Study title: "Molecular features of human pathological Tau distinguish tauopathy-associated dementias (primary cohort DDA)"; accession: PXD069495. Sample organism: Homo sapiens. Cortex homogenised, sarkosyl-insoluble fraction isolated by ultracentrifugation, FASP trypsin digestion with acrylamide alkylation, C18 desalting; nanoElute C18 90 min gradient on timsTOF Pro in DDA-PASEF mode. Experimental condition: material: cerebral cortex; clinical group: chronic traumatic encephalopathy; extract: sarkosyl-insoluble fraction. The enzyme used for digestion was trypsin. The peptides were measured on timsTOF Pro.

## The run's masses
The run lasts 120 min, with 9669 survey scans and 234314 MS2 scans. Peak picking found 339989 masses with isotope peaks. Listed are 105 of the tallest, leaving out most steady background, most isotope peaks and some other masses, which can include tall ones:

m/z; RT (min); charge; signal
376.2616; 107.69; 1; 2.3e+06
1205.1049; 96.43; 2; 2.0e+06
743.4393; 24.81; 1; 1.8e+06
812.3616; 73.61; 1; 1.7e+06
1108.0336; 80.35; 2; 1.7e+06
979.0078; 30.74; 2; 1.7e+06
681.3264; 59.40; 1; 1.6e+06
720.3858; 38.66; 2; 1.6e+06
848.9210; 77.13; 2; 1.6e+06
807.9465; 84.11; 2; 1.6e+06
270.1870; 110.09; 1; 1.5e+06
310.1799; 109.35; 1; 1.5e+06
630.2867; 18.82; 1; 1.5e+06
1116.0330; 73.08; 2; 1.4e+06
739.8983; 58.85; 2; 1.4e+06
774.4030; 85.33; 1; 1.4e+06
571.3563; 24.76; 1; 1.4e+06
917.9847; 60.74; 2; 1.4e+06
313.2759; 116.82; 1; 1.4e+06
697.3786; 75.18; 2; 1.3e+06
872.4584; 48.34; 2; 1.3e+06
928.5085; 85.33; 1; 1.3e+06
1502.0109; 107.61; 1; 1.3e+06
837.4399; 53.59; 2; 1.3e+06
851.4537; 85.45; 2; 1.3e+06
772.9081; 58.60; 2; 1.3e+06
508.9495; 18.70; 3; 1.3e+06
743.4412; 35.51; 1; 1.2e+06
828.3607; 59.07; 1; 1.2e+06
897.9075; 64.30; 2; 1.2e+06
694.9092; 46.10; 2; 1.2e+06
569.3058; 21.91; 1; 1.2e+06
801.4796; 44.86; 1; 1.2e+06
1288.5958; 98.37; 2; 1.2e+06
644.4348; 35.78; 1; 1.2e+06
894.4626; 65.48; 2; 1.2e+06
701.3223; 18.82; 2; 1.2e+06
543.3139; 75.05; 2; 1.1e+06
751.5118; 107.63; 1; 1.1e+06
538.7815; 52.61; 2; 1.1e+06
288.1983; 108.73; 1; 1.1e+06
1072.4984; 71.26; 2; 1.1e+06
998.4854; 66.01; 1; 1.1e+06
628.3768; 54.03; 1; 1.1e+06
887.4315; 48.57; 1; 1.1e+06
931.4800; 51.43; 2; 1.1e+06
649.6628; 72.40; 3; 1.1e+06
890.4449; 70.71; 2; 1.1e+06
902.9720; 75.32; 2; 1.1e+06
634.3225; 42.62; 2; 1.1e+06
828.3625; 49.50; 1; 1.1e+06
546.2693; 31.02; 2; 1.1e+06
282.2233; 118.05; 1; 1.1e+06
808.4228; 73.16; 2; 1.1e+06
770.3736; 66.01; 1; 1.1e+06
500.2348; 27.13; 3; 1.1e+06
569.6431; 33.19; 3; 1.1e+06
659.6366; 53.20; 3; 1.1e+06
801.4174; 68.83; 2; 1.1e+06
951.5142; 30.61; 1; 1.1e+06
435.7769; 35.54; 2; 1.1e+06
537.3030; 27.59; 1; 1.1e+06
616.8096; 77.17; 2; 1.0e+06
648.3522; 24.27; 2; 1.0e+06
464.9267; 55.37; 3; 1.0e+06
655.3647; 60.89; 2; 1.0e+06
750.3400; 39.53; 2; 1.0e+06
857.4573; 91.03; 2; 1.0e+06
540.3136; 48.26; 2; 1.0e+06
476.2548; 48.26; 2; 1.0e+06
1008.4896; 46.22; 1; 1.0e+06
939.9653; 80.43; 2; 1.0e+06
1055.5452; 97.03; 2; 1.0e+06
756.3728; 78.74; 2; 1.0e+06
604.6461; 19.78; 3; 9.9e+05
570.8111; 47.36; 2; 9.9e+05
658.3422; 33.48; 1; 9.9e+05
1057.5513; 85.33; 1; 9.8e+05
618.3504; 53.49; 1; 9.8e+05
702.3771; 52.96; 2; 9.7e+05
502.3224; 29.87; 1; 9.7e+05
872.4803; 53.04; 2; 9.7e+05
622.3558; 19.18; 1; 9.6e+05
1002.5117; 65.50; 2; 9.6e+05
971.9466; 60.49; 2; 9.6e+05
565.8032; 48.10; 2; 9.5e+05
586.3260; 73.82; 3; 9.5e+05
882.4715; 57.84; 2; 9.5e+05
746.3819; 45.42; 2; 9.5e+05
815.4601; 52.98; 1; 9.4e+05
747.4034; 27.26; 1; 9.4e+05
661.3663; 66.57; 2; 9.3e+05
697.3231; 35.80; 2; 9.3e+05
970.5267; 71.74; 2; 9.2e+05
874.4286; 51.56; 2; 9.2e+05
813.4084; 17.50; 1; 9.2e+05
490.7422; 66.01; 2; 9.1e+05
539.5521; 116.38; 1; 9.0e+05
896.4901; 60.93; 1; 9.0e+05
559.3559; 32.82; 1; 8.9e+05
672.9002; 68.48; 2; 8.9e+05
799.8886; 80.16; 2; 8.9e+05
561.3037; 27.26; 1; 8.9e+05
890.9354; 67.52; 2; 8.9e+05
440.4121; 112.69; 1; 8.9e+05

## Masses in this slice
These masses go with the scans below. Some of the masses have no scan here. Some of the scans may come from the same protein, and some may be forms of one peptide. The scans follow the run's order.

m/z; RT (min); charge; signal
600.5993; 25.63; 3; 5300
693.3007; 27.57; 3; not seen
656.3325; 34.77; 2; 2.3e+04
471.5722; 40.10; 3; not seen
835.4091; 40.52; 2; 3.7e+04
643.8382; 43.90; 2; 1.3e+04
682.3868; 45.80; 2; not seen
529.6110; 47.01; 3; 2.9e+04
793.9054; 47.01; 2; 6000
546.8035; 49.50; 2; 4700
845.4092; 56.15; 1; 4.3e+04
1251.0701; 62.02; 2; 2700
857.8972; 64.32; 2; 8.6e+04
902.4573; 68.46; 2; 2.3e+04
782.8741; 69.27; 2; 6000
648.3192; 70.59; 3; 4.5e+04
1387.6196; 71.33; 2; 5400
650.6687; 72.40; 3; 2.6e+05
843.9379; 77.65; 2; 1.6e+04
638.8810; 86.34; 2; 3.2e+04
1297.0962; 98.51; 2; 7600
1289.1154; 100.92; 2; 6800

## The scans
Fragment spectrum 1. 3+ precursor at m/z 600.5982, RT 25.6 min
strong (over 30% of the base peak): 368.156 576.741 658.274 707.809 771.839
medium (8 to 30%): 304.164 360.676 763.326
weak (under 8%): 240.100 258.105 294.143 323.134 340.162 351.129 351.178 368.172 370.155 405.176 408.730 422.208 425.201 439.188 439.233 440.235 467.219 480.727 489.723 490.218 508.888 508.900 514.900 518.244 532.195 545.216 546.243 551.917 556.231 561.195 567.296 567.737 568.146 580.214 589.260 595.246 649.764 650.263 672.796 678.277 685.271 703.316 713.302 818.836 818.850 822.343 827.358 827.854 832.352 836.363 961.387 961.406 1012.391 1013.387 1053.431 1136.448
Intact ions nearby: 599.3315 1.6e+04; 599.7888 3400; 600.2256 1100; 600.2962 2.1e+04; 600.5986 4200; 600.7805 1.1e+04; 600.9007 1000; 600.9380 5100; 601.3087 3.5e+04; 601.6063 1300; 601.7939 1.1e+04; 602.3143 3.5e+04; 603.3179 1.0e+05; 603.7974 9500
Leading candidate: EQQVYC(+71.04)EEMREER
Conf.: 0.99
Interpreted peaks: 658.274 y9²⁺, 771.839 y11²⁺, 707.809 y10²⁺, 576.741 y8²⁺, 368.156 b3-H2O, 763.326 y11-NH3²⁺, 304.164 y2, 360.676 y5²⁺, 240.100 b2-H2O, 425.201 y6²⁺, 467.219 b4-H2O, 489.723 y7²⁺, 827.854 y12-NH3²⁺ 13C, 832.352 y6-NH3, 827.358 y12-NH3²⁺, 650.263 y9-NH3²⁺ 13C, 822.343 b6, 961.406 y7-NH3, 703.316 y5-NH3, 258.105 b2, 649.764 y9-NH3²⁺, 567.737 y8-H2O²⁺

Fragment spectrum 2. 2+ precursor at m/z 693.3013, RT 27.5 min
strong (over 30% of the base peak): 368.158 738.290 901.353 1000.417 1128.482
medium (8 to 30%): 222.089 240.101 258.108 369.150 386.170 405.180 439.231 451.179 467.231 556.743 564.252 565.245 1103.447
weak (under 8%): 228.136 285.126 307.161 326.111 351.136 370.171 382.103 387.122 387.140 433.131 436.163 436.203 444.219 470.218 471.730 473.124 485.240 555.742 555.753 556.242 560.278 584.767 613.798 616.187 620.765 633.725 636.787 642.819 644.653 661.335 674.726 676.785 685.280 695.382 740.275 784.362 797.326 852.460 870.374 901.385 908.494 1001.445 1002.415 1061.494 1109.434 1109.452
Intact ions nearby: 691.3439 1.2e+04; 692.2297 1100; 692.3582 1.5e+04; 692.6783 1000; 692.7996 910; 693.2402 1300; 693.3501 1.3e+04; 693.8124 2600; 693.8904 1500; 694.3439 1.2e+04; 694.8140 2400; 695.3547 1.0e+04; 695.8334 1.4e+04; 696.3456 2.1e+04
Leading candidate: EQQVYC(+71.04)EEMR
Conf.: 0.99
Interpreted peaks: 901.353 y6, 738.290 y5, 1000.417 y7, 368.158 b3-H2O, 1128.482 y8, 386.170 b3, 467.231 b4-H2O, 564.252 y4, 240.101 b2-H2O, 258.108 b2, 451.179 y6²⁺, 565.245 int QVYC(+71.04), 228.136 int QV, 485.240 b4, 556.242 y8-NH3²⁺, 555.742 y8-H2O²⁺

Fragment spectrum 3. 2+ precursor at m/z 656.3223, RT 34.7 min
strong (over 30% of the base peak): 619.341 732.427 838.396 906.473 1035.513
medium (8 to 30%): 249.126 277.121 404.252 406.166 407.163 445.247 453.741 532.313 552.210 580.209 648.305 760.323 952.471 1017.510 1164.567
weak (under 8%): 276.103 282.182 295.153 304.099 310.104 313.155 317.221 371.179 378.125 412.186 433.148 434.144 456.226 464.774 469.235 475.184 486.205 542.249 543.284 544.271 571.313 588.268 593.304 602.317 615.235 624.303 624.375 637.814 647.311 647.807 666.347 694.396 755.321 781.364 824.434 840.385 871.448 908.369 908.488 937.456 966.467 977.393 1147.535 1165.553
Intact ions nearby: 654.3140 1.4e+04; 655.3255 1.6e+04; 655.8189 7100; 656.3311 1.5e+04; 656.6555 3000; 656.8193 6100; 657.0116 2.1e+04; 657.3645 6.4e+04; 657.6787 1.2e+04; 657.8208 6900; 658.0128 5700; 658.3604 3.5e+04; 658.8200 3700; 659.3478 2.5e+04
Leading candidate: FEEC(+71.04)ISQSAVK
Conf.: 0.99
Interpreted peaks: 619.341 y6, 906.473 y8, 1035.513 y9, 732.427 y7, 277.121 b2, 249.126 a2, 406.166 b3, 404.252 y4, 532.313 y5, 580.209 b4, 1017.510 y9-H2O, 1164.567 y10, 453.741 y8²⁺, 647.807 precursor-NH3²⁺, 908.369 b7, 1147.535 y10-NH3, 304.099 int EC(+71.04), 276.103 int EC(+71.04)-CO, 317.221 y3, 647.311 precursor-H2O²⁺, 977.393 b8-H2O, 602.317 y6-NH3

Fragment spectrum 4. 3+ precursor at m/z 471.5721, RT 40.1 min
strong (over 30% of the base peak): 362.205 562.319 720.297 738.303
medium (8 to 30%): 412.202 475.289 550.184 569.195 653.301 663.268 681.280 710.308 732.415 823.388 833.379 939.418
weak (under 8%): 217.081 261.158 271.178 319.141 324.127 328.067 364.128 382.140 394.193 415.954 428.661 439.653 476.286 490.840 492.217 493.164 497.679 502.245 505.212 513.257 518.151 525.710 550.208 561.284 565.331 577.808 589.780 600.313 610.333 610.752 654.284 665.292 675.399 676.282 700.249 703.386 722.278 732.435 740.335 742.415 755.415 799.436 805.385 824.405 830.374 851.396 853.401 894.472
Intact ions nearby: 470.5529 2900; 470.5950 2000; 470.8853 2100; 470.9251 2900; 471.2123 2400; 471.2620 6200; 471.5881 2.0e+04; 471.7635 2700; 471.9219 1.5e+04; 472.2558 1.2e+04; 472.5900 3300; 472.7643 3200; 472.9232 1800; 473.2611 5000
Leading candidate: EDHEGLGISITGGK
Conf.: 0.99
Interpreted peaks: 562.319 y6, 738.303 b7, 362.205 y4, 720.297 b7-H2O, 550.184 b5-H2O, 475.289 y5, 681.280 b6, 732.415 y8, 663.268 b6-H2O, 710.308 a7, 833.379 b8-H2O, 382.140 b3, 493.164 b4-H2O, 261.158 y3, 675.399 y7, 364.128 b3-H2O, 217.081 a2, 851.396 b8

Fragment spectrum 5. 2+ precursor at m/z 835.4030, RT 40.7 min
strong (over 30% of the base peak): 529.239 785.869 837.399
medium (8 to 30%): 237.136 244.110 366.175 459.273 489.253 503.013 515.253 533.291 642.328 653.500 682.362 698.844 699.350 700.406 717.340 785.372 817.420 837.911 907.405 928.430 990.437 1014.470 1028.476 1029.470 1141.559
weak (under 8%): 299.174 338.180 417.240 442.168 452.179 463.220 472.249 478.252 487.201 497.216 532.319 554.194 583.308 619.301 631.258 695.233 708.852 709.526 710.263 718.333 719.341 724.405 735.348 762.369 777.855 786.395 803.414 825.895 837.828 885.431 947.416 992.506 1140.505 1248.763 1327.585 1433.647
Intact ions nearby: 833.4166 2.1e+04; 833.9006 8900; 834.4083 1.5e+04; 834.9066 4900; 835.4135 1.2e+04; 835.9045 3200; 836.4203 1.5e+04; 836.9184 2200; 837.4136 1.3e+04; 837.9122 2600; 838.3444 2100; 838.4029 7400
Leading candidate: VHEYLGWHADC(+71.04)IR
Conf.: 0.98
Interpreted peaks: 529.239 b4, 785.869 y12²⁺, 785.372 y6, 1028.476 y8, 699.350 b6, 642.328 b5, 717.340 y11²⁺, 1141.559 y9, 237.136 b2, 366.175 b3, 1433.647 y11, 463.220 int EYLG, 338.180 a3, 885.431 b7

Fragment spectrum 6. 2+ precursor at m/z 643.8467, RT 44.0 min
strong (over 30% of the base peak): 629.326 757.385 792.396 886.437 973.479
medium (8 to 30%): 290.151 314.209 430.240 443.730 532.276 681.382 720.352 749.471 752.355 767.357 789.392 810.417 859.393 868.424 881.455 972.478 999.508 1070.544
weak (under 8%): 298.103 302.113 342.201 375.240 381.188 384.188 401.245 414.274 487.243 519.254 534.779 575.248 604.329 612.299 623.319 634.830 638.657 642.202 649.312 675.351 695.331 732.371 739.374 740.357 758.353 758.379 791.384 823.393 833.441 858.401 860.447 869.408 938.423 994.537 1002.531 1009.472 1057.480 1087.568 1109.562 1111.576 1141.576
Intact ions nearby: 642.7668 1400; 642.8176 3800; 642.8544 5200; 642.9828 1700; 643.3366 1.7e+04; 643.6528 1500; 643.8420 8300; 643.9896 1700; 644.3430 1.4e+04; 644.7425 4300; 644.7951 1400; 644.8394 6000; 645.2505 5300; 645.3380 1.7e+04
Leading candidate: SILSPGGSC(+71.04)GPIK
Conf.: 0.99
Interpreted peaks: 886.437 y9, 973.479 y10, 443.730 y9²⁺, 789.392 y8, 314.209 b3, 868.424 y9-H2O, 732.371 y7, 675.351 y6, 487.243 y10²⁺, 869.408 y9-NH3, 534.779 y11-H2O²⁺, 634.830 precursor-H2O²⁺, 1009.472 b11-H2O, 401.245 b4, 414.274 y4
Looks chimeric with: FAALEQPEVER/2 at m/z 644.83, with 290.151 b3, 532.276 b5, 629.326 y5, 757.385 b7, 999.508 y8, 1070.544 y9

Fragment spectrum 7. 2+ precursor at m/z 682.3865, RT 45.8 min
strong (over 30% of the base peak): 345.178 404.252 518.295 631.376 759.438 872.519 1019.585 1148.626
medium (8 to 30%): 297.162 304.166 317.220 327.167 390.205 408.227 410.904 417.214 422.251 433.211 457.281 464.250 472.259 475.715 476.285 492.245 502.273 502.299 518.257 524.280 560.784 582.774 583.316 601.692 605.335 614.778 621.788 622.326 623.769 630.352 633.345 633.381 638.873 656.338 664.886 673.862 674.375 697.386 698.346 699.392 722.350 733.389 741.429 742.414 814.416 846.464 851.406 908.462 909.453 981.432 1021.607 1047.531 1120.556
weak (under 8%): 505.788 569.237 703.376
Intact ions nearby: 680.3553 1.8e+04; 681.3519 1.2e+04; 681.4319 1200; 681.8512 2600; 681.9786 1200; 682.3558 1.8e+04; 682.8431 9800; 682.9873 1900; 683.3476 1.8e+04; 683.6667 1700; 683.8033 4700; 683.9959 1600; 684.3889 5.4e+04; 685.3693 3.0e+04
Leading candidate: SKEFLQINSLGK
Conf.: 0.99
Interpreted peaks: 759.438 y7, 872.519 y8, 1019.585 y9, 1148.626 y10, 518.295 y5, 631.376 y6, 345.178 b3, 404.252 y4, 638.873 y11²⁺, 733.389 b6, 464.250 a4, 846.464 b7, 605.335 b5, 327.167 b3-H2O, 492.245 b4, 742.414 y7-NH3, 673.862 precursor-NH3²⁺, 741.429 y7-H2O, 630.352 y11-NH3²⁺, 390.205 int EFL, 1047.531 b9, 317.220 y3, 524.280 b9²⁺

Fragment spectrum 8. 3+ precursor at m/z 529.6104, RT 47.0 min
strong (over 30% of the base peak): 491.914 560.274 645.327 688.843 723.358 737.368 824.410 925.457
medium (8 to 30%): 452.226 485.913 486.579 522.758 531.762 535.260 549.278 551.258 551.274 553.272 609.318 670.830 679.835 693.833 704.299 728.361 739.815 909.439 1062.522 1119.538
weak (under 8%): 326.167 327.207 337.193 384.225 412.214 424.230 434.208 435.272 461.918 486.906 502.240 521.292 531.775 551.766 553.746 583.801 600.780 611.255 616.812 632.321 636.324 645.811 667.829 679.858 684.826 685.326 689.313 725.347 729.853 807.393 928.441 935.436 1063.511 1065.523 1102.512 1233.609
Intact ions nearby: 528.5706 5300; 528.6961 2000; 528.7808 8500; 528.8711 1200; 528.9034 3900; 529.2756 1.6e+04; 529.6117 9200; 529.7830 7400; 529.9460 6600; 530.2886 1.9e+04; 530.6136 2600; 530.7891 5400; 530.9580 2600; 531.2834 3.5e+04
Leading candidate: LPSGIGHTTNC(+71.04)FLR
Conf.: 0.99
Interpreted peaks: 688.843 y12²⁺, 737.368 y13²⁺, 925.457 y7, 824.410 y6, 491.914 y13³⁺, 645.327 y11²⁺, 723.358 y5, 560.274 y9²⁺, 679.835 y12-H2O²⁺, 1119.538 y9, 531.762 y8²⁺, 728.361 y13-H2O²⁺, 609.318 y4, 1062.522 y8, 549.278 int PSGIGH, 522.758 y8-H2O²⁺, 616.812 y10²⁺, 435.272 y3, 636.324 y11-H2O²⁺, 1102.512 y9-NH3

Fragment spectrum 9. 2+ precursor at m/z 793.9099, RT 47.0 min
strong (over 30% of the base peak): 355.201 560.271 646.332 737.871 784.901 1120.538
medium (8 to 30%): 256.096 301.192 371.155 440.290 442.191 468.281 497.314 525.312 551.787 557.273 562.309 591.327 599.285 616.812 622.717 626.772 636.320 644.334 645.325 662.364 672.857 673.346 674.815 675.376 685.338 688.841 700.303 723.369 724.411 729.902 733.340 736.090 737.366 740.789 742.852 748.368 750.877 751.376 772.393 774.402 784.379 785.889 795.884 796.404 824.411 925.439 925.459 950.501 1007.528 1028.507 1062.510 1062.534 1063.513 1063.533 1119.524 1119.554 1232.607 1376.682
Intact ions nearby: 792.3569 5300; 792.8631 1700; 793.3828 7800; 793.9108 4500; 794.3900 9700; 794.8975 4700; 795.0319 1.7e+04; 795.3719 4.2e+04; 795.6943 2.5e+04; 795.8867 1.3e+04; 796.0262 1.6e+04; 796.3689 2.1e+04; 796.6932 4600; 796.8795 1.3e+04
Same neutral mass as scan 8, at another charge and at about the same time. The peaks in common include scan 8's y7, y8, y9, y9²⁺, y10²⁺, y11²⁺, y12²⁺ and y13²⁺.
Leading candidate: LPSGIGHTTNC(+71.04)FLR
Conf.: 0.99
Interpreted peaks: 784.901 precursor-H2O²⁺, 355.201 b4, 560.271 y9²⁺, 688.841 y12²⁺, 645.325 y11²⁺, 440.290 a5, 737.366 y13²⁺, 1119.524 y9, 925.459 y7, 723.369 y5, 824.411 y6, 468.281 b5, 662.364 b7, 1062.510 y8, 1063.513 y8 13C, 1376.682 y12, 1232.607 y10, 616.812 y10²⁺, 525.312 b6, 636.320 y11-H2O²⁺

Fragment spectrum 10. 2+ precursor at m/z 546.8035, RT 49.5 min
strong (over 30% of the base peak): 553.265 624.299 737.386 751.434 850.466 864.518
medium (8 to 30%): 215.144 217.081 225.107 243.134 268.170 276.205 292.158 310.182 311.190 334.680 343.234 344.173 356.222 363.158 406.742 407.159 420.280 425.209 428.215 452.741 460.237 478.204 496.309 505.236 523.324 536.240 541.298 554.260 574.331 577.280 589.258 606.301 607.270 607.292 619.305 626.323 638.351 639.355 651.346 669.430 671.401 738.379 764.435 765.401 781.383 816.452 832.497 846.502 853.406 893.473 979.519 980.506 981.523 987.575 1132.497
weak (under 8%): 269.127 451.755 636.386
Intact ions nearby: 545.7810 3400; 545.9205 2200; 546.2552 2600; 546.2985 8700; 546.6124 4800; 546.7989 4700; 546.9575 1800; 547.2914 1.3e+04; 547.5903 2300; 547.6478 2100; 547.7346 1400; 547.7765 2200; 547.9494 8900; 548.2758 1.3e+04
Leading candidate: LELLAQDYK
Conf.: 0.99
Interpreted peaks: 624.299 y5, 850.466 y7, 737.386 y6, 553.265 y4, 536.240 y4-NH3, 243.134 b2, 979.519 y8, 356.222 b3, 425.209 y3, 310.182 y2, 428.215 int LAQD, 215.144 a2, 607.270 y5-NH3, 606.301 y5-H2O, 765.401 b7-H2O, 407.159 int QDY

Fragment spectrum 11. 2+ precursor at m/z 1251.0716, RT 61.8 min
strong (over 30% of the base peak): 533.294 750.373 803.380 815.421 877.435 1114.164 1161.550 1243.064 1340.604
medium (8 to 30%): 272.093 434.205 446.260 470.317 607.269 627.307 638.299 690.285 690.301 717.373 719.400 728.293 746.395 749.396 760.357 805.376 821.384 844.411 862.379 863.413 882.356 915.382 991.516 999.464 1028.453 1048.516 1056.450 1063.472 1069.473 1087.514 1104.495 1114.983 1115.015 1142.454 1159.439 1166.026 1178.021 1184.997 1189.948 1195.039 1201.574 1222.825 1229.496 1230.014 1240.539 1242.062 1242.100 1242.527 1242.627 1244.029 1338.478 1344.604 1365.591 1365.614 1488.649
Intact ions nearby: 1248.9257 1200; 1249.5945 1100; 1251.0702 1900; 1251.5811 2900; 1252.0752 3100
Leading candidate: LYLDELEGGGNPGASC(+47.98)KDTSGEIK
Conf.: 0.35
Interpreted peaks: 1340.604 y13, 1161.550 b11, 533.294 y5, 1242.062 precursor-H2O²⁺, 1028.453 y9, 1056.450 y21²⁺, 446.260 y4, 1104.495 y22-NH3²⁺, 1178.021 b23²⁺

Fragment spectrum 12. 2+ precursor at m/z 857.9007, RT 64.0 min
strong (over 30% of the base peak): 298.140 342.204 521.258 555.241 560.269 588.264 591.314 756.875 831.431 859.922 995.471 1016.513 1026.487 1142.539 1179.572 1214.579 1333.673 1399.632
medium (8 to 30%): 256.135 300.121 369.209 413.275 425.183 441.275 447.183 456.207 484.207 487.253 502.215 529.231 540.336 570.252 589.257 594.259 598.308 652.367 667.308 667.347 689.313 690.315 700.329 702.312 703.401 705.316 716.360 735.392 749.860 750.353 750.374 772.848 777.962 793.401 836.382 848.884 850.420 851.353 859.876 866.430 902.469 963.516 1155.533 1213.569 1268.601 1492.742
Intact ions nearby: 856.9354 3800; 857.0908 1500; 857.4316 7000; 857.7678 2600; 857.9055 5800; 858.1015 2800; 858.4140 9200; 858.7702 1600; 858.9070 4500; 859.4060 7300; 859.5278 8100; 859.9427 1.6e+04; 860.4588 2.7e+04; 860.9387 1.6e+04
Leading candidate: SDPFLEFYKPGDDGK
Conf.: 0.99
Interpreted peaks: 756.875 y13²⁺, 588.264 y6, 1026.487 y9, 560.269 b5, 716.360 y7, 487.253 int PFLE, 690.315 b12-NH3²⁺, 300.121 b3, 1155.533 y10, 447.183 b4, 689.313 b6, 836.382 b7, 570.252 y6-H2O, 848.884 precursor-H2O²⁺, 1268.601 y11

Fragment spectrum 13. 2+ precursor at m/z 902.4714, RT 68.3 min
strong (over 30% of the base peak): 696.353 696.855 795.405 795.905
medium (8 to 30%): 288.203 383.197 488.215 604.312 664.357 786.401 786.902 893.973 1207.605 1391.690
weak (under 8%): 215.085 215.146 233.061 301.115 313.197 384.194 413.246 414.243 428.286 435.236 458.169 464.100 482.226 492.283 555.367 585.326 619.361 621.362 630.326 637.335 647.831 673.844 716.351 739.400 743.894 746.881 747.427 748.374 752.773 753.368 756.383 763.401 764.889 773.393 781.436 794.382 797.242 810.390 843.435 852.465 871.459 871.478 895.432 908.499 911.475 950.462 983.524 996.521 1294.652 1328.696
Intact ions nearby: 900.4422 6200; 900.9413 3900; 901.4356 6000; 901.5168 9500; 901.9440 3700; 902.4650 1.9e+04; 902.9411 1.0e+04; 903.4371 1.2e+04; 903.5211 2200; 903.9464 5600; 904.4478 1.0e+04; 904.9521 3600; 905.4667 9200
Leading candidate: TLPTPSPEAYQAM(+15.99)LLR
Conf.: 0.99
Interpreted peaks: 795.905 y14²⁺ 13C, 795.405 y14²⁺, 696.855 y12²⁺ 13C, 696.353 y12²⁺, 1391.690 y12, 786.902 y14-NH3²⁺, 604.312 y10²⁺, 1207.605 y10, 786.401 y14-H2O²⁺, 664.357 y12-CH4SO²⁺, 893.973 precursor-NH3²⁺, 288.203 y2, 763.401 y14-CH4SO²⁺, 746.881 y13²⁺, 619.361 y5, 647.831 y11²⁺, 482.226 int PSPEA, 747.427 y6, 1294.652 y11, 492.283 b5-H2O, 843.435 y15-NH3²⁺, 413.246 b4

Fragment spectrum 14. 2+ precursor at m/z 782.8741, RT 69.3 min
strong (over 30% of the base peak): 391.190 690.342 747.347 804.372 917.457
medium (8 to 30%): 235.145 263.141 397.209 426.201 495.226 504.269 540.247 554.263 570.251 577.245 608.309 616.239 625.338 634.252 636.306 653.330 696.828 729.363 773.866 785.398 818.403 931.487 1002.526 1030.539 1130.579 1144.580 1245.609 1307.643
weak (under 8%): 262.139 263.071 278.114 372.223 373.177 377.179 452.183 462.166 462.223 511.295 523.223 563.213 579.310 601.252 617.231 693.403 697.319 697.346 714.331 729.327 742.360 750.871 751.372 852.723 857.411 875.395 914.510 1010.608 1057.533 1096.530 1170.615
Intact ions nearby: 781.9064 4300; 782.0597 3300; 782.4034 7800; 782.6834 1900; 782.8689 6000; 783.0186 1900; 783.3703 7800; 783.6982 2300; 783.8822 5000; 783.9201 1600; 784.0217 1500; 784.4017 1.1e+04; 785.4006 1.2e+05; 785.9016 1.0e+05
Leading candidate: TAM(+15.99)DQALQWLEDK
Conf.: 0.99
Interpreted peaks: 690.342 y5, 504.269 y4, 696.828 y11²⁺, 818.403 y6, 1002.526 y8, 931.487 y7, 1245.609 y10, 616.239 b6-H2O, 773.866 precursor-H2O²⁺, 1130.579 y9, 570.251 b6-CH4SO, 634.252 b6, 262.139 y2, 751.372 precursor-CH4SO²⁺ 13C, 563.213 b5, 729.327 b7-H2O, 750.871 precursor-CH4SO²⁺, 617.231 b6-NH3, 462.166 int AM(+15.99)DQ, 373.177 y3-H2O, 875.395 b8

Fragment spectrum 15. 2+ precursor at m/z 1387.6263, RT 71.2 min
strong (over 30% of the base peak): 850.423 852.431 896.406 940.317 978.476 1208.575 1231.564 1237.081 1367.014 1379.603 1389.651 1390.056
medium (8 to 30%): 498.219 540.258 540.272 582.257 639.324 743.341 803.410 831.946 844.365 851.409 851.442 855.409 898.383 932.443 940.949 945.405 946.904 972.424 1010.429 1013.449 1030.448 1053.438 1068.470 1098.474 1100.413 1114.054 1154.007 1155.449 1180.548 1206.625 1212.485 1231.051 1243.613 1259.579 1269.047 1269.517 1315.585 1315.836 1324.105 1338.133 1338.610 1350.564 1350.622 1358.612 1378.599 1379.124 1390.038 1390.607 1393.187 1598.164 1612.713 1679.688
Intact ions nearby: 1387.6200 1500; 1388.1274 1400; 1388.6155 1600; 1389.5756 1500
Leading candidate: (+42.01)-SAGGPC(+71.04)PAAAGGGPGGASC(+71.04)SVGAPGGVSMFR
Conf.: 0.60
Interpreted peaks: 978.476 y10, 850.423 y8, 1338.610 y13, 1379.124 precursor-NH3²⁺, 1378.599 precursor-H2O²⁺, 540.258 y4, 1679.688 b20-H2O, 639.324 y5, 1010.429 b12

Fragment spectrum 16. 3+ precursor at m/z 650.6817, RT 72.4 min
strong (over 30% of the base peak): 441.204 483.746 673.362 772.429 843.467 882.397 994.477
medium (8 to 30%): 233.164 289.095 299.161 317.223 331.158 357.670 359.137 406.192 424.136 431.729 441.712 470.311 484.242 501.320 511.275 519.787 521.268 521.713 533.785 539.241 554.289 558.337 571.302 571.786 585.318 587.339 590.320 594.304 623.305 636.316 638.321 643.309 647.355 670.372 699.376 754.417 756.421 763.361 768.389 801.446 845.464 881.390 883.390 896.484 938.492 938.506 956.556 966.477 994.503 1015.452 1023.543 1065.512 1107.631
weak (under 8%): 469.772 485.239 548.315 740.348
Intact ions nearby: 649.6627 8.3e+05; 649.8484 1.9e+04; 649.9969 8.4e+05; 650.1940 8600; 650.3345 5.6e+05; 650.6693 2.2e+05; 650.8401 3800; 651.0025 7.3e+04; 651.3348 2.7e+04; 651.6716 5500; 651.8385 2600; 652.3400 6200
Leading candidate: C(+71.04)GGLHVGDAILAVN(+0.98)GVNLR
Conf.: 0.99
Interpreted peaks: 673.362 y6, 772.429 y7, 994.477 b10, 441.204 b9²⁺, 843.467 y8, 881.390 b9, 554.289 b11²⁺, 956.556 y9, 558.337 y5, 539.241 b5, 289.095 b3, 501.320 y4, 966.477 a10

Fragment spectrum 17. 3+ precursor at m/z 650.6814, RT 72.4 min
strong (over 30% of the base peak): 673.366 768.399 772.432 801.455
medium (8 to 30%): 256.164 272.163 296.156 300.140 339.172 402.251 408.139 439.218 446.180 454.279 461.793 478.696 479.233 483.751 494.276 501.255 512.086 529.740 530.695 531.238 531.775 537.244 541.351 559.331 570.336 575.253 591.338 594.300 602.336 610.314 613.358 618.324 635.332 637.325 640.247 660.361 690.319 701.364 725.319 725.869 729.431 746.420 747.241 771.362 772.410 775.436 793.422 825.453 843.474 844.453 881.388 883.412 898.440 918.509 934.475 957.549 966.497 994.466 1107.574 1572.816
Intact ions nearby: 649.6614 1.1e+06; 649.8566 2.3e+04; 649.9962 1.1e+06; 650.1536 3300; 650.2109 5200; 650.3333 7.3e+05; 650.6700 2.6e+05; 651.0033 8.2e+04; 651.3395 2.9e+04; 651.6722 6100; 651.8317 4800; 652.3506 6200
Same precursor as scan 16 and at about the same time. Recurring here: scan 16's b9, b10, y6, y7 and y8.
Leading candidate: C(+71.04)GGLHVGDAILAVN(+0.98)GVNLR
Conf.: 0.70
Not ruled out: C(+71.04)GGLHVGDAILAVNGVN(+0.98)LR (prob. 0.15)
Interpreted peaks, assuming the first: 673.366 y6, 772.432 y7, 881.388 b9, 843.474 y8, 402.251 y3, 994.466 b10, 1107.574 b11

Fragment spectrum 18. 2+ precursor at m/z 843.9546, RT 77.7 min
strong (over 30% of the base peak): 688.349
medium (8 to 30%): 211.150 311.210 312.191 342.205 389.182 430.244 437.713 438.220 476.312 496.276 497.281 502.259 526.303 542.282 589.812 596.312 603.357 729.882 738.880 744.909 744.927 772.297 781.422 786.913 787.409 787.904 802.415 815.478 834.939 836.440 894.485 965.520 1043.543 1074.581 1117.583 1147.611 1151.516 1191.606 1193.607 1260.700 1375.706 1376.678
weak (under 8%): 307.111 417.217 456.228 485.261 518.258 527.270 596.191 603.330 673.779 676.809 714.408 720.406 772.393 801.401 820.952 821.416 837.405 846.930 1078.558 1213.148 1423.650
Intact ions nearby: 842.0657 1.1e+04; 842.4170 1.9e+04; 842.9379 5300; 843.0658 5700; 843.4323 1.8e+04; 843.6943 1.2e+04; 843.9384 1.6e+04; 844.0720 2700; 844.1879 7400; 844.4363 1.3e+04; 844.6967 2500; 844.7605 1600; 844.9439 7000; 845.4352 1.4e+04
Leading candidate: LPTPSPEAYQAMLLR
Conf.: 0.99
Interpreted peaks: 688.349 y12²⁺, 834.939 precursor-H2O²⁺, 1191.606 y10, 787.904 y14²⁺ 13C, 596.312 y10²⁺, 729.882 y13-H2O²⁺, 738.880 y13²⁺, 787.409 y14²⁺, 1375.706 y12, 894.485 y7, 965.520 y8, 496.276 b5, 312.191 b3, 603.357 y5, 714.408 y6-NH3

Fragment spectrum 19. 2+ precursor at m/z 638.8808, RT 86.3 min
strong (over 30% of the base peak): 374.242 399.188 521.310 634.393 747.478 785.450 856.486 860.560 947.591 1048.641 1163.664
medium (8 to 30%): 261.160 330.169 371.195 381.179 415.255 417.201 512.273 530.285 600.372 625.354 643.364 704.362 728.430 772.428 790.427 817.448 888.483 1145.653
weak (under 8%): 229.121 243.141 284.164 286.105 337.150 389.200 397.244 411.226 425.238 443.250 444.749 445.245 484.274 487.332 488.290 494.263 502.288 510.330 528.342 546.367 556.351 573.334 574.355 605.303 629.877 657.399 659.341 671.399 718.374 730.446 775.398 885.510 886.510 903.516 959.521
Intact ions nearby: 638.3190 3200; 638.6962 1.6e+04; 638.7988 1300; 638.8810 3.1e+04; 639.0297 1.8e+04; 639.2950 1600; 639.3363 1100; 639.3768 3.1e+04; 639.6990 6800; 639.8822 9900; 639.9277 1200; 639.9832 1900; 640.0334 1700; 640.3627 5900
Leading candidate: LSLESILFLNK
Conf.: 0.50
Not ruled out: LSLEISLFLNK (prob. 0.20)
Interpreted peaks, assuming the first: 747.478 y6, 634.393 y5, 521.310 y4, 374.242 y3, 1163.664 y10, 530.285 b5, 512.273 b5-H2O, 1145.653 y10-H2O, 625.354 b6-H2O, 417.201 int SLES, 261.160 y2, 643.364 b6, 330.169 int SLE, 415.255 a4, 488.290 int LFLN, 502.288 a5, 487.332 int ILFL, 730.446 y6-NH3, 425.238 b4-H2O, 903.516 b8, 573.334 y10-H2O²⁺, 629.877 precursor-H2O²⁺, 885.510 b8-H2O, 443.250 b4

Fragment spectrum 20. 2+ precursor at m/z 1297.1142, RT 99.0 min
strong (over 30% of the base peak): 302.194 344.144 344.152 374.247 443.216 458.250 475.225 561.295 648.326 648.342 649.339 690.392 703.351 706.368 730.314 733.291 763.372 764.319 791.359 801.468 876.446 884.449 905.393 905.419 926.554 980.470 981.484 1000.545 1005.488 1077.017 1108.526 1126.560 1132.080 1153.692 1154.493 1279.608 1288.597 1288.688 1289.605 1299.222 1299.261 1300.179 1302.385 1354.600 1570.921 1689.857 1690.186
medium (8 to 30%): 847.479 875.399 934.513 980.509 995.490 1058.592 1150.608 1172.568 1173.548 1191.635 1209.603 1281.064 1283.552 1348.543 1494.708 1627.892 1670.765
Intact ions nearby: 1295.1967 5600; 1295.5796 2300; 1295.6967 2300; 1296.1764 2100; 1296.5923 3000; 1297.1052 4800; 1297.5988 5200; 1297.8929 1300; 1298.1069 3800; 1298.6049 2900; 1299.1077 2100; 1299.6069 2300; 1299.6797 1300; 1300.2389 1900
Leading candidate: DDLVLM(+15.99)DSPGIDVTTELDSWIDK
Conf.: 0.90
Interpreted peaks: 443.216 b4, 1289.605 y11-NH3, 344.144 b3, 475.225 int VLM(+15.99)D, 561.295 y4, 763.372 y6, 648.342 y5, 1005.488 y8, 1288.597 precursor-NH3²⁺, 905.393 b8, 876.446 y7, 1172.568 b11

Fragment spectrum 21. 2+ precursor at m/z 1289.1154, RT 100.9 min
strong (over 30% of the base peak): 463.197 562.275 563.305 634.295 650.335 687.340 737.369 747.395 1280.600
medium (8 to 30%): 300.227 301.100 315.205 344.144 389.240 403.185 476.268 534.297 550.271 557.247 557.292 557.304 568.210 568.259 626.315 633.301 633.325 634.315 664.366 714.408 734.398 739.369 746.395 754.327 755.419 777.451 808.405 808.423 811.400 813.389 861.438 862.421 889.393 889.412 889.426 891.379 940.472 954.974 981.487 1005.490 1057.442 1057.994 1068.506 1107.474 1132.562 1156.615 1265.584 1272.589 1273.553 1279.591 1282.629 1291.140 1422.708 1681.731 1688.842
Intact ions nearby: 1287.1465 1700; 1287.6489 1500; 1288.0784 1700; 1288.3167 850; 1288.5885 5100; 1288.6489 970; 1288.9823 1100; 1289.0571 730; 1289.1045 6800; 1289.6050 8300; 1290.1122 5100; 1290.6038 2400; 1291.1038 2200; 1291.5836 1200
Against scan 20, the neutral mass is about 16.00 Da lighter. Recurring here: scan 20's b3 and y8. Shifted by that mass: scan 20's b8 to 889.393.
Leading candidate: DDLVLMDSPGIDVTTELDSWIDK
Conf.: 0.60
Interpreted peaks: 1280.600 precursor-NH3²⁺, 687.340 b6, 1688.842 y15, 1005.490 y8, 344.144 b3, 889.393 b8

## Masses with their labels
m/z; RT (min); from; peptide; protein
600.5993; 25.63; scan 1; EQQVYC(+71.04)EEMREER; MFN2
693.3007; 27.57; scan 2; EQQVYC(+71.04)EEMR; MFN2
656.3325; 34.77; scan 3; FEEC(+71.04)ISQSAVK; MFN2 (or a close relative)
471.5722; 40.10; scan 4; EDHEGLGISITGGK; GOPC
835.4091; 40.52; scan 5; VHEYLGWHADC(+71.04)IR; GSTT2B (or a close relative)
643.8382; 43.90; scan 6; SILSPGGSC(+71.04)GPIK; GTF2I
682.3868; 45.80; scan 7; SKEFLQINSLGK; GSTT2B (or a close relative)
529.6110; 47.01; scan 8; LPSGIGHTTNC(+71.04)FLR; MFN2
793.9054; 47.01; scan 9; LPSGIGHTTNC(+71.04)FLR; MFN2
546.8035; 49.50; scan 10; LELLAQDYK; MFN2
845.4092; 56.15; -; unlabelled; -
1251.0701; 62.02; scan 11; LYLDELEGGGNPGASC(+47.98)KDTSGEIK (only a guess); GOPC, if the peptide is right
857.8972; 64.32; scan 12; SDPFLEFYKPGDDGK; CPNE2
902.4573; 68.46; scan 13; TLPTPSPEAYQAM(+15.99)LLR; GSTT2B (or a close relative)
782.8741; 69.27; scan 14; TAM(+15.99)DQALQWLEDK; GSTT2B (or a close relative)
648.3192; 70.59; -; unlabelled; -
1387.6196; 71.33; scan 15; (+42.01)-SAGGPC(+71.04)PAAAGGGPGGASC(+71.04)SVGAPGGVSMFR (uncertain); GOPC, if the peptide is right
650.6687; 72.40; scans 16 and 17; C(+71.04)GGLHVGDAILAVN(+0.98)GVNLR; GOPC
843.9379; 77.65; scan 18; LPTPSPEAYQAMLLR; GSTT2B (or a close relative)
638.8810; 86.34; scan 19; LSLESILFLNK (uncertain); -
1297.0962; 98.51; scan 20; DDLVLM(+15.99)DSPGIDVTTELDSWIDK; MFN2
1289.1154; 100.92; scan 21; DDLVLMDSPGIDVTTELDSWIDK (uncertain); MFN2, if the peptide is right

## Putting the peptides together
- Scans 1, 2, 3, 8, 9, 10 and 20: 6 peptides of Mitofusin-2 (MFN2, O95140). These scans cover residues 122-135, 193-215, 345-355, 385-397 and 408-416 of its 757 residues. 1 of the peptides could also come from a close relative. Scan 21 may belong here too.
- Scans 4 and 16: 2 peptides of Golgi-associated PDZ and coiled-coil motif-containing protein (GOPC, Q9HD26). These scans cover residues 294-307 and 327-345 of its 462 residues. Scans 11, 15 and 17 may belong here too.
- Scans 5, 7, 13, 14 and 18: 5 peptides of Glutathione S-transferase theta-2B (GSTT2B, P0CG30). These scans cover residues 42-53, 95-107, 137-149 and 224-239 of its 244 residues. Each could also come from a close relative.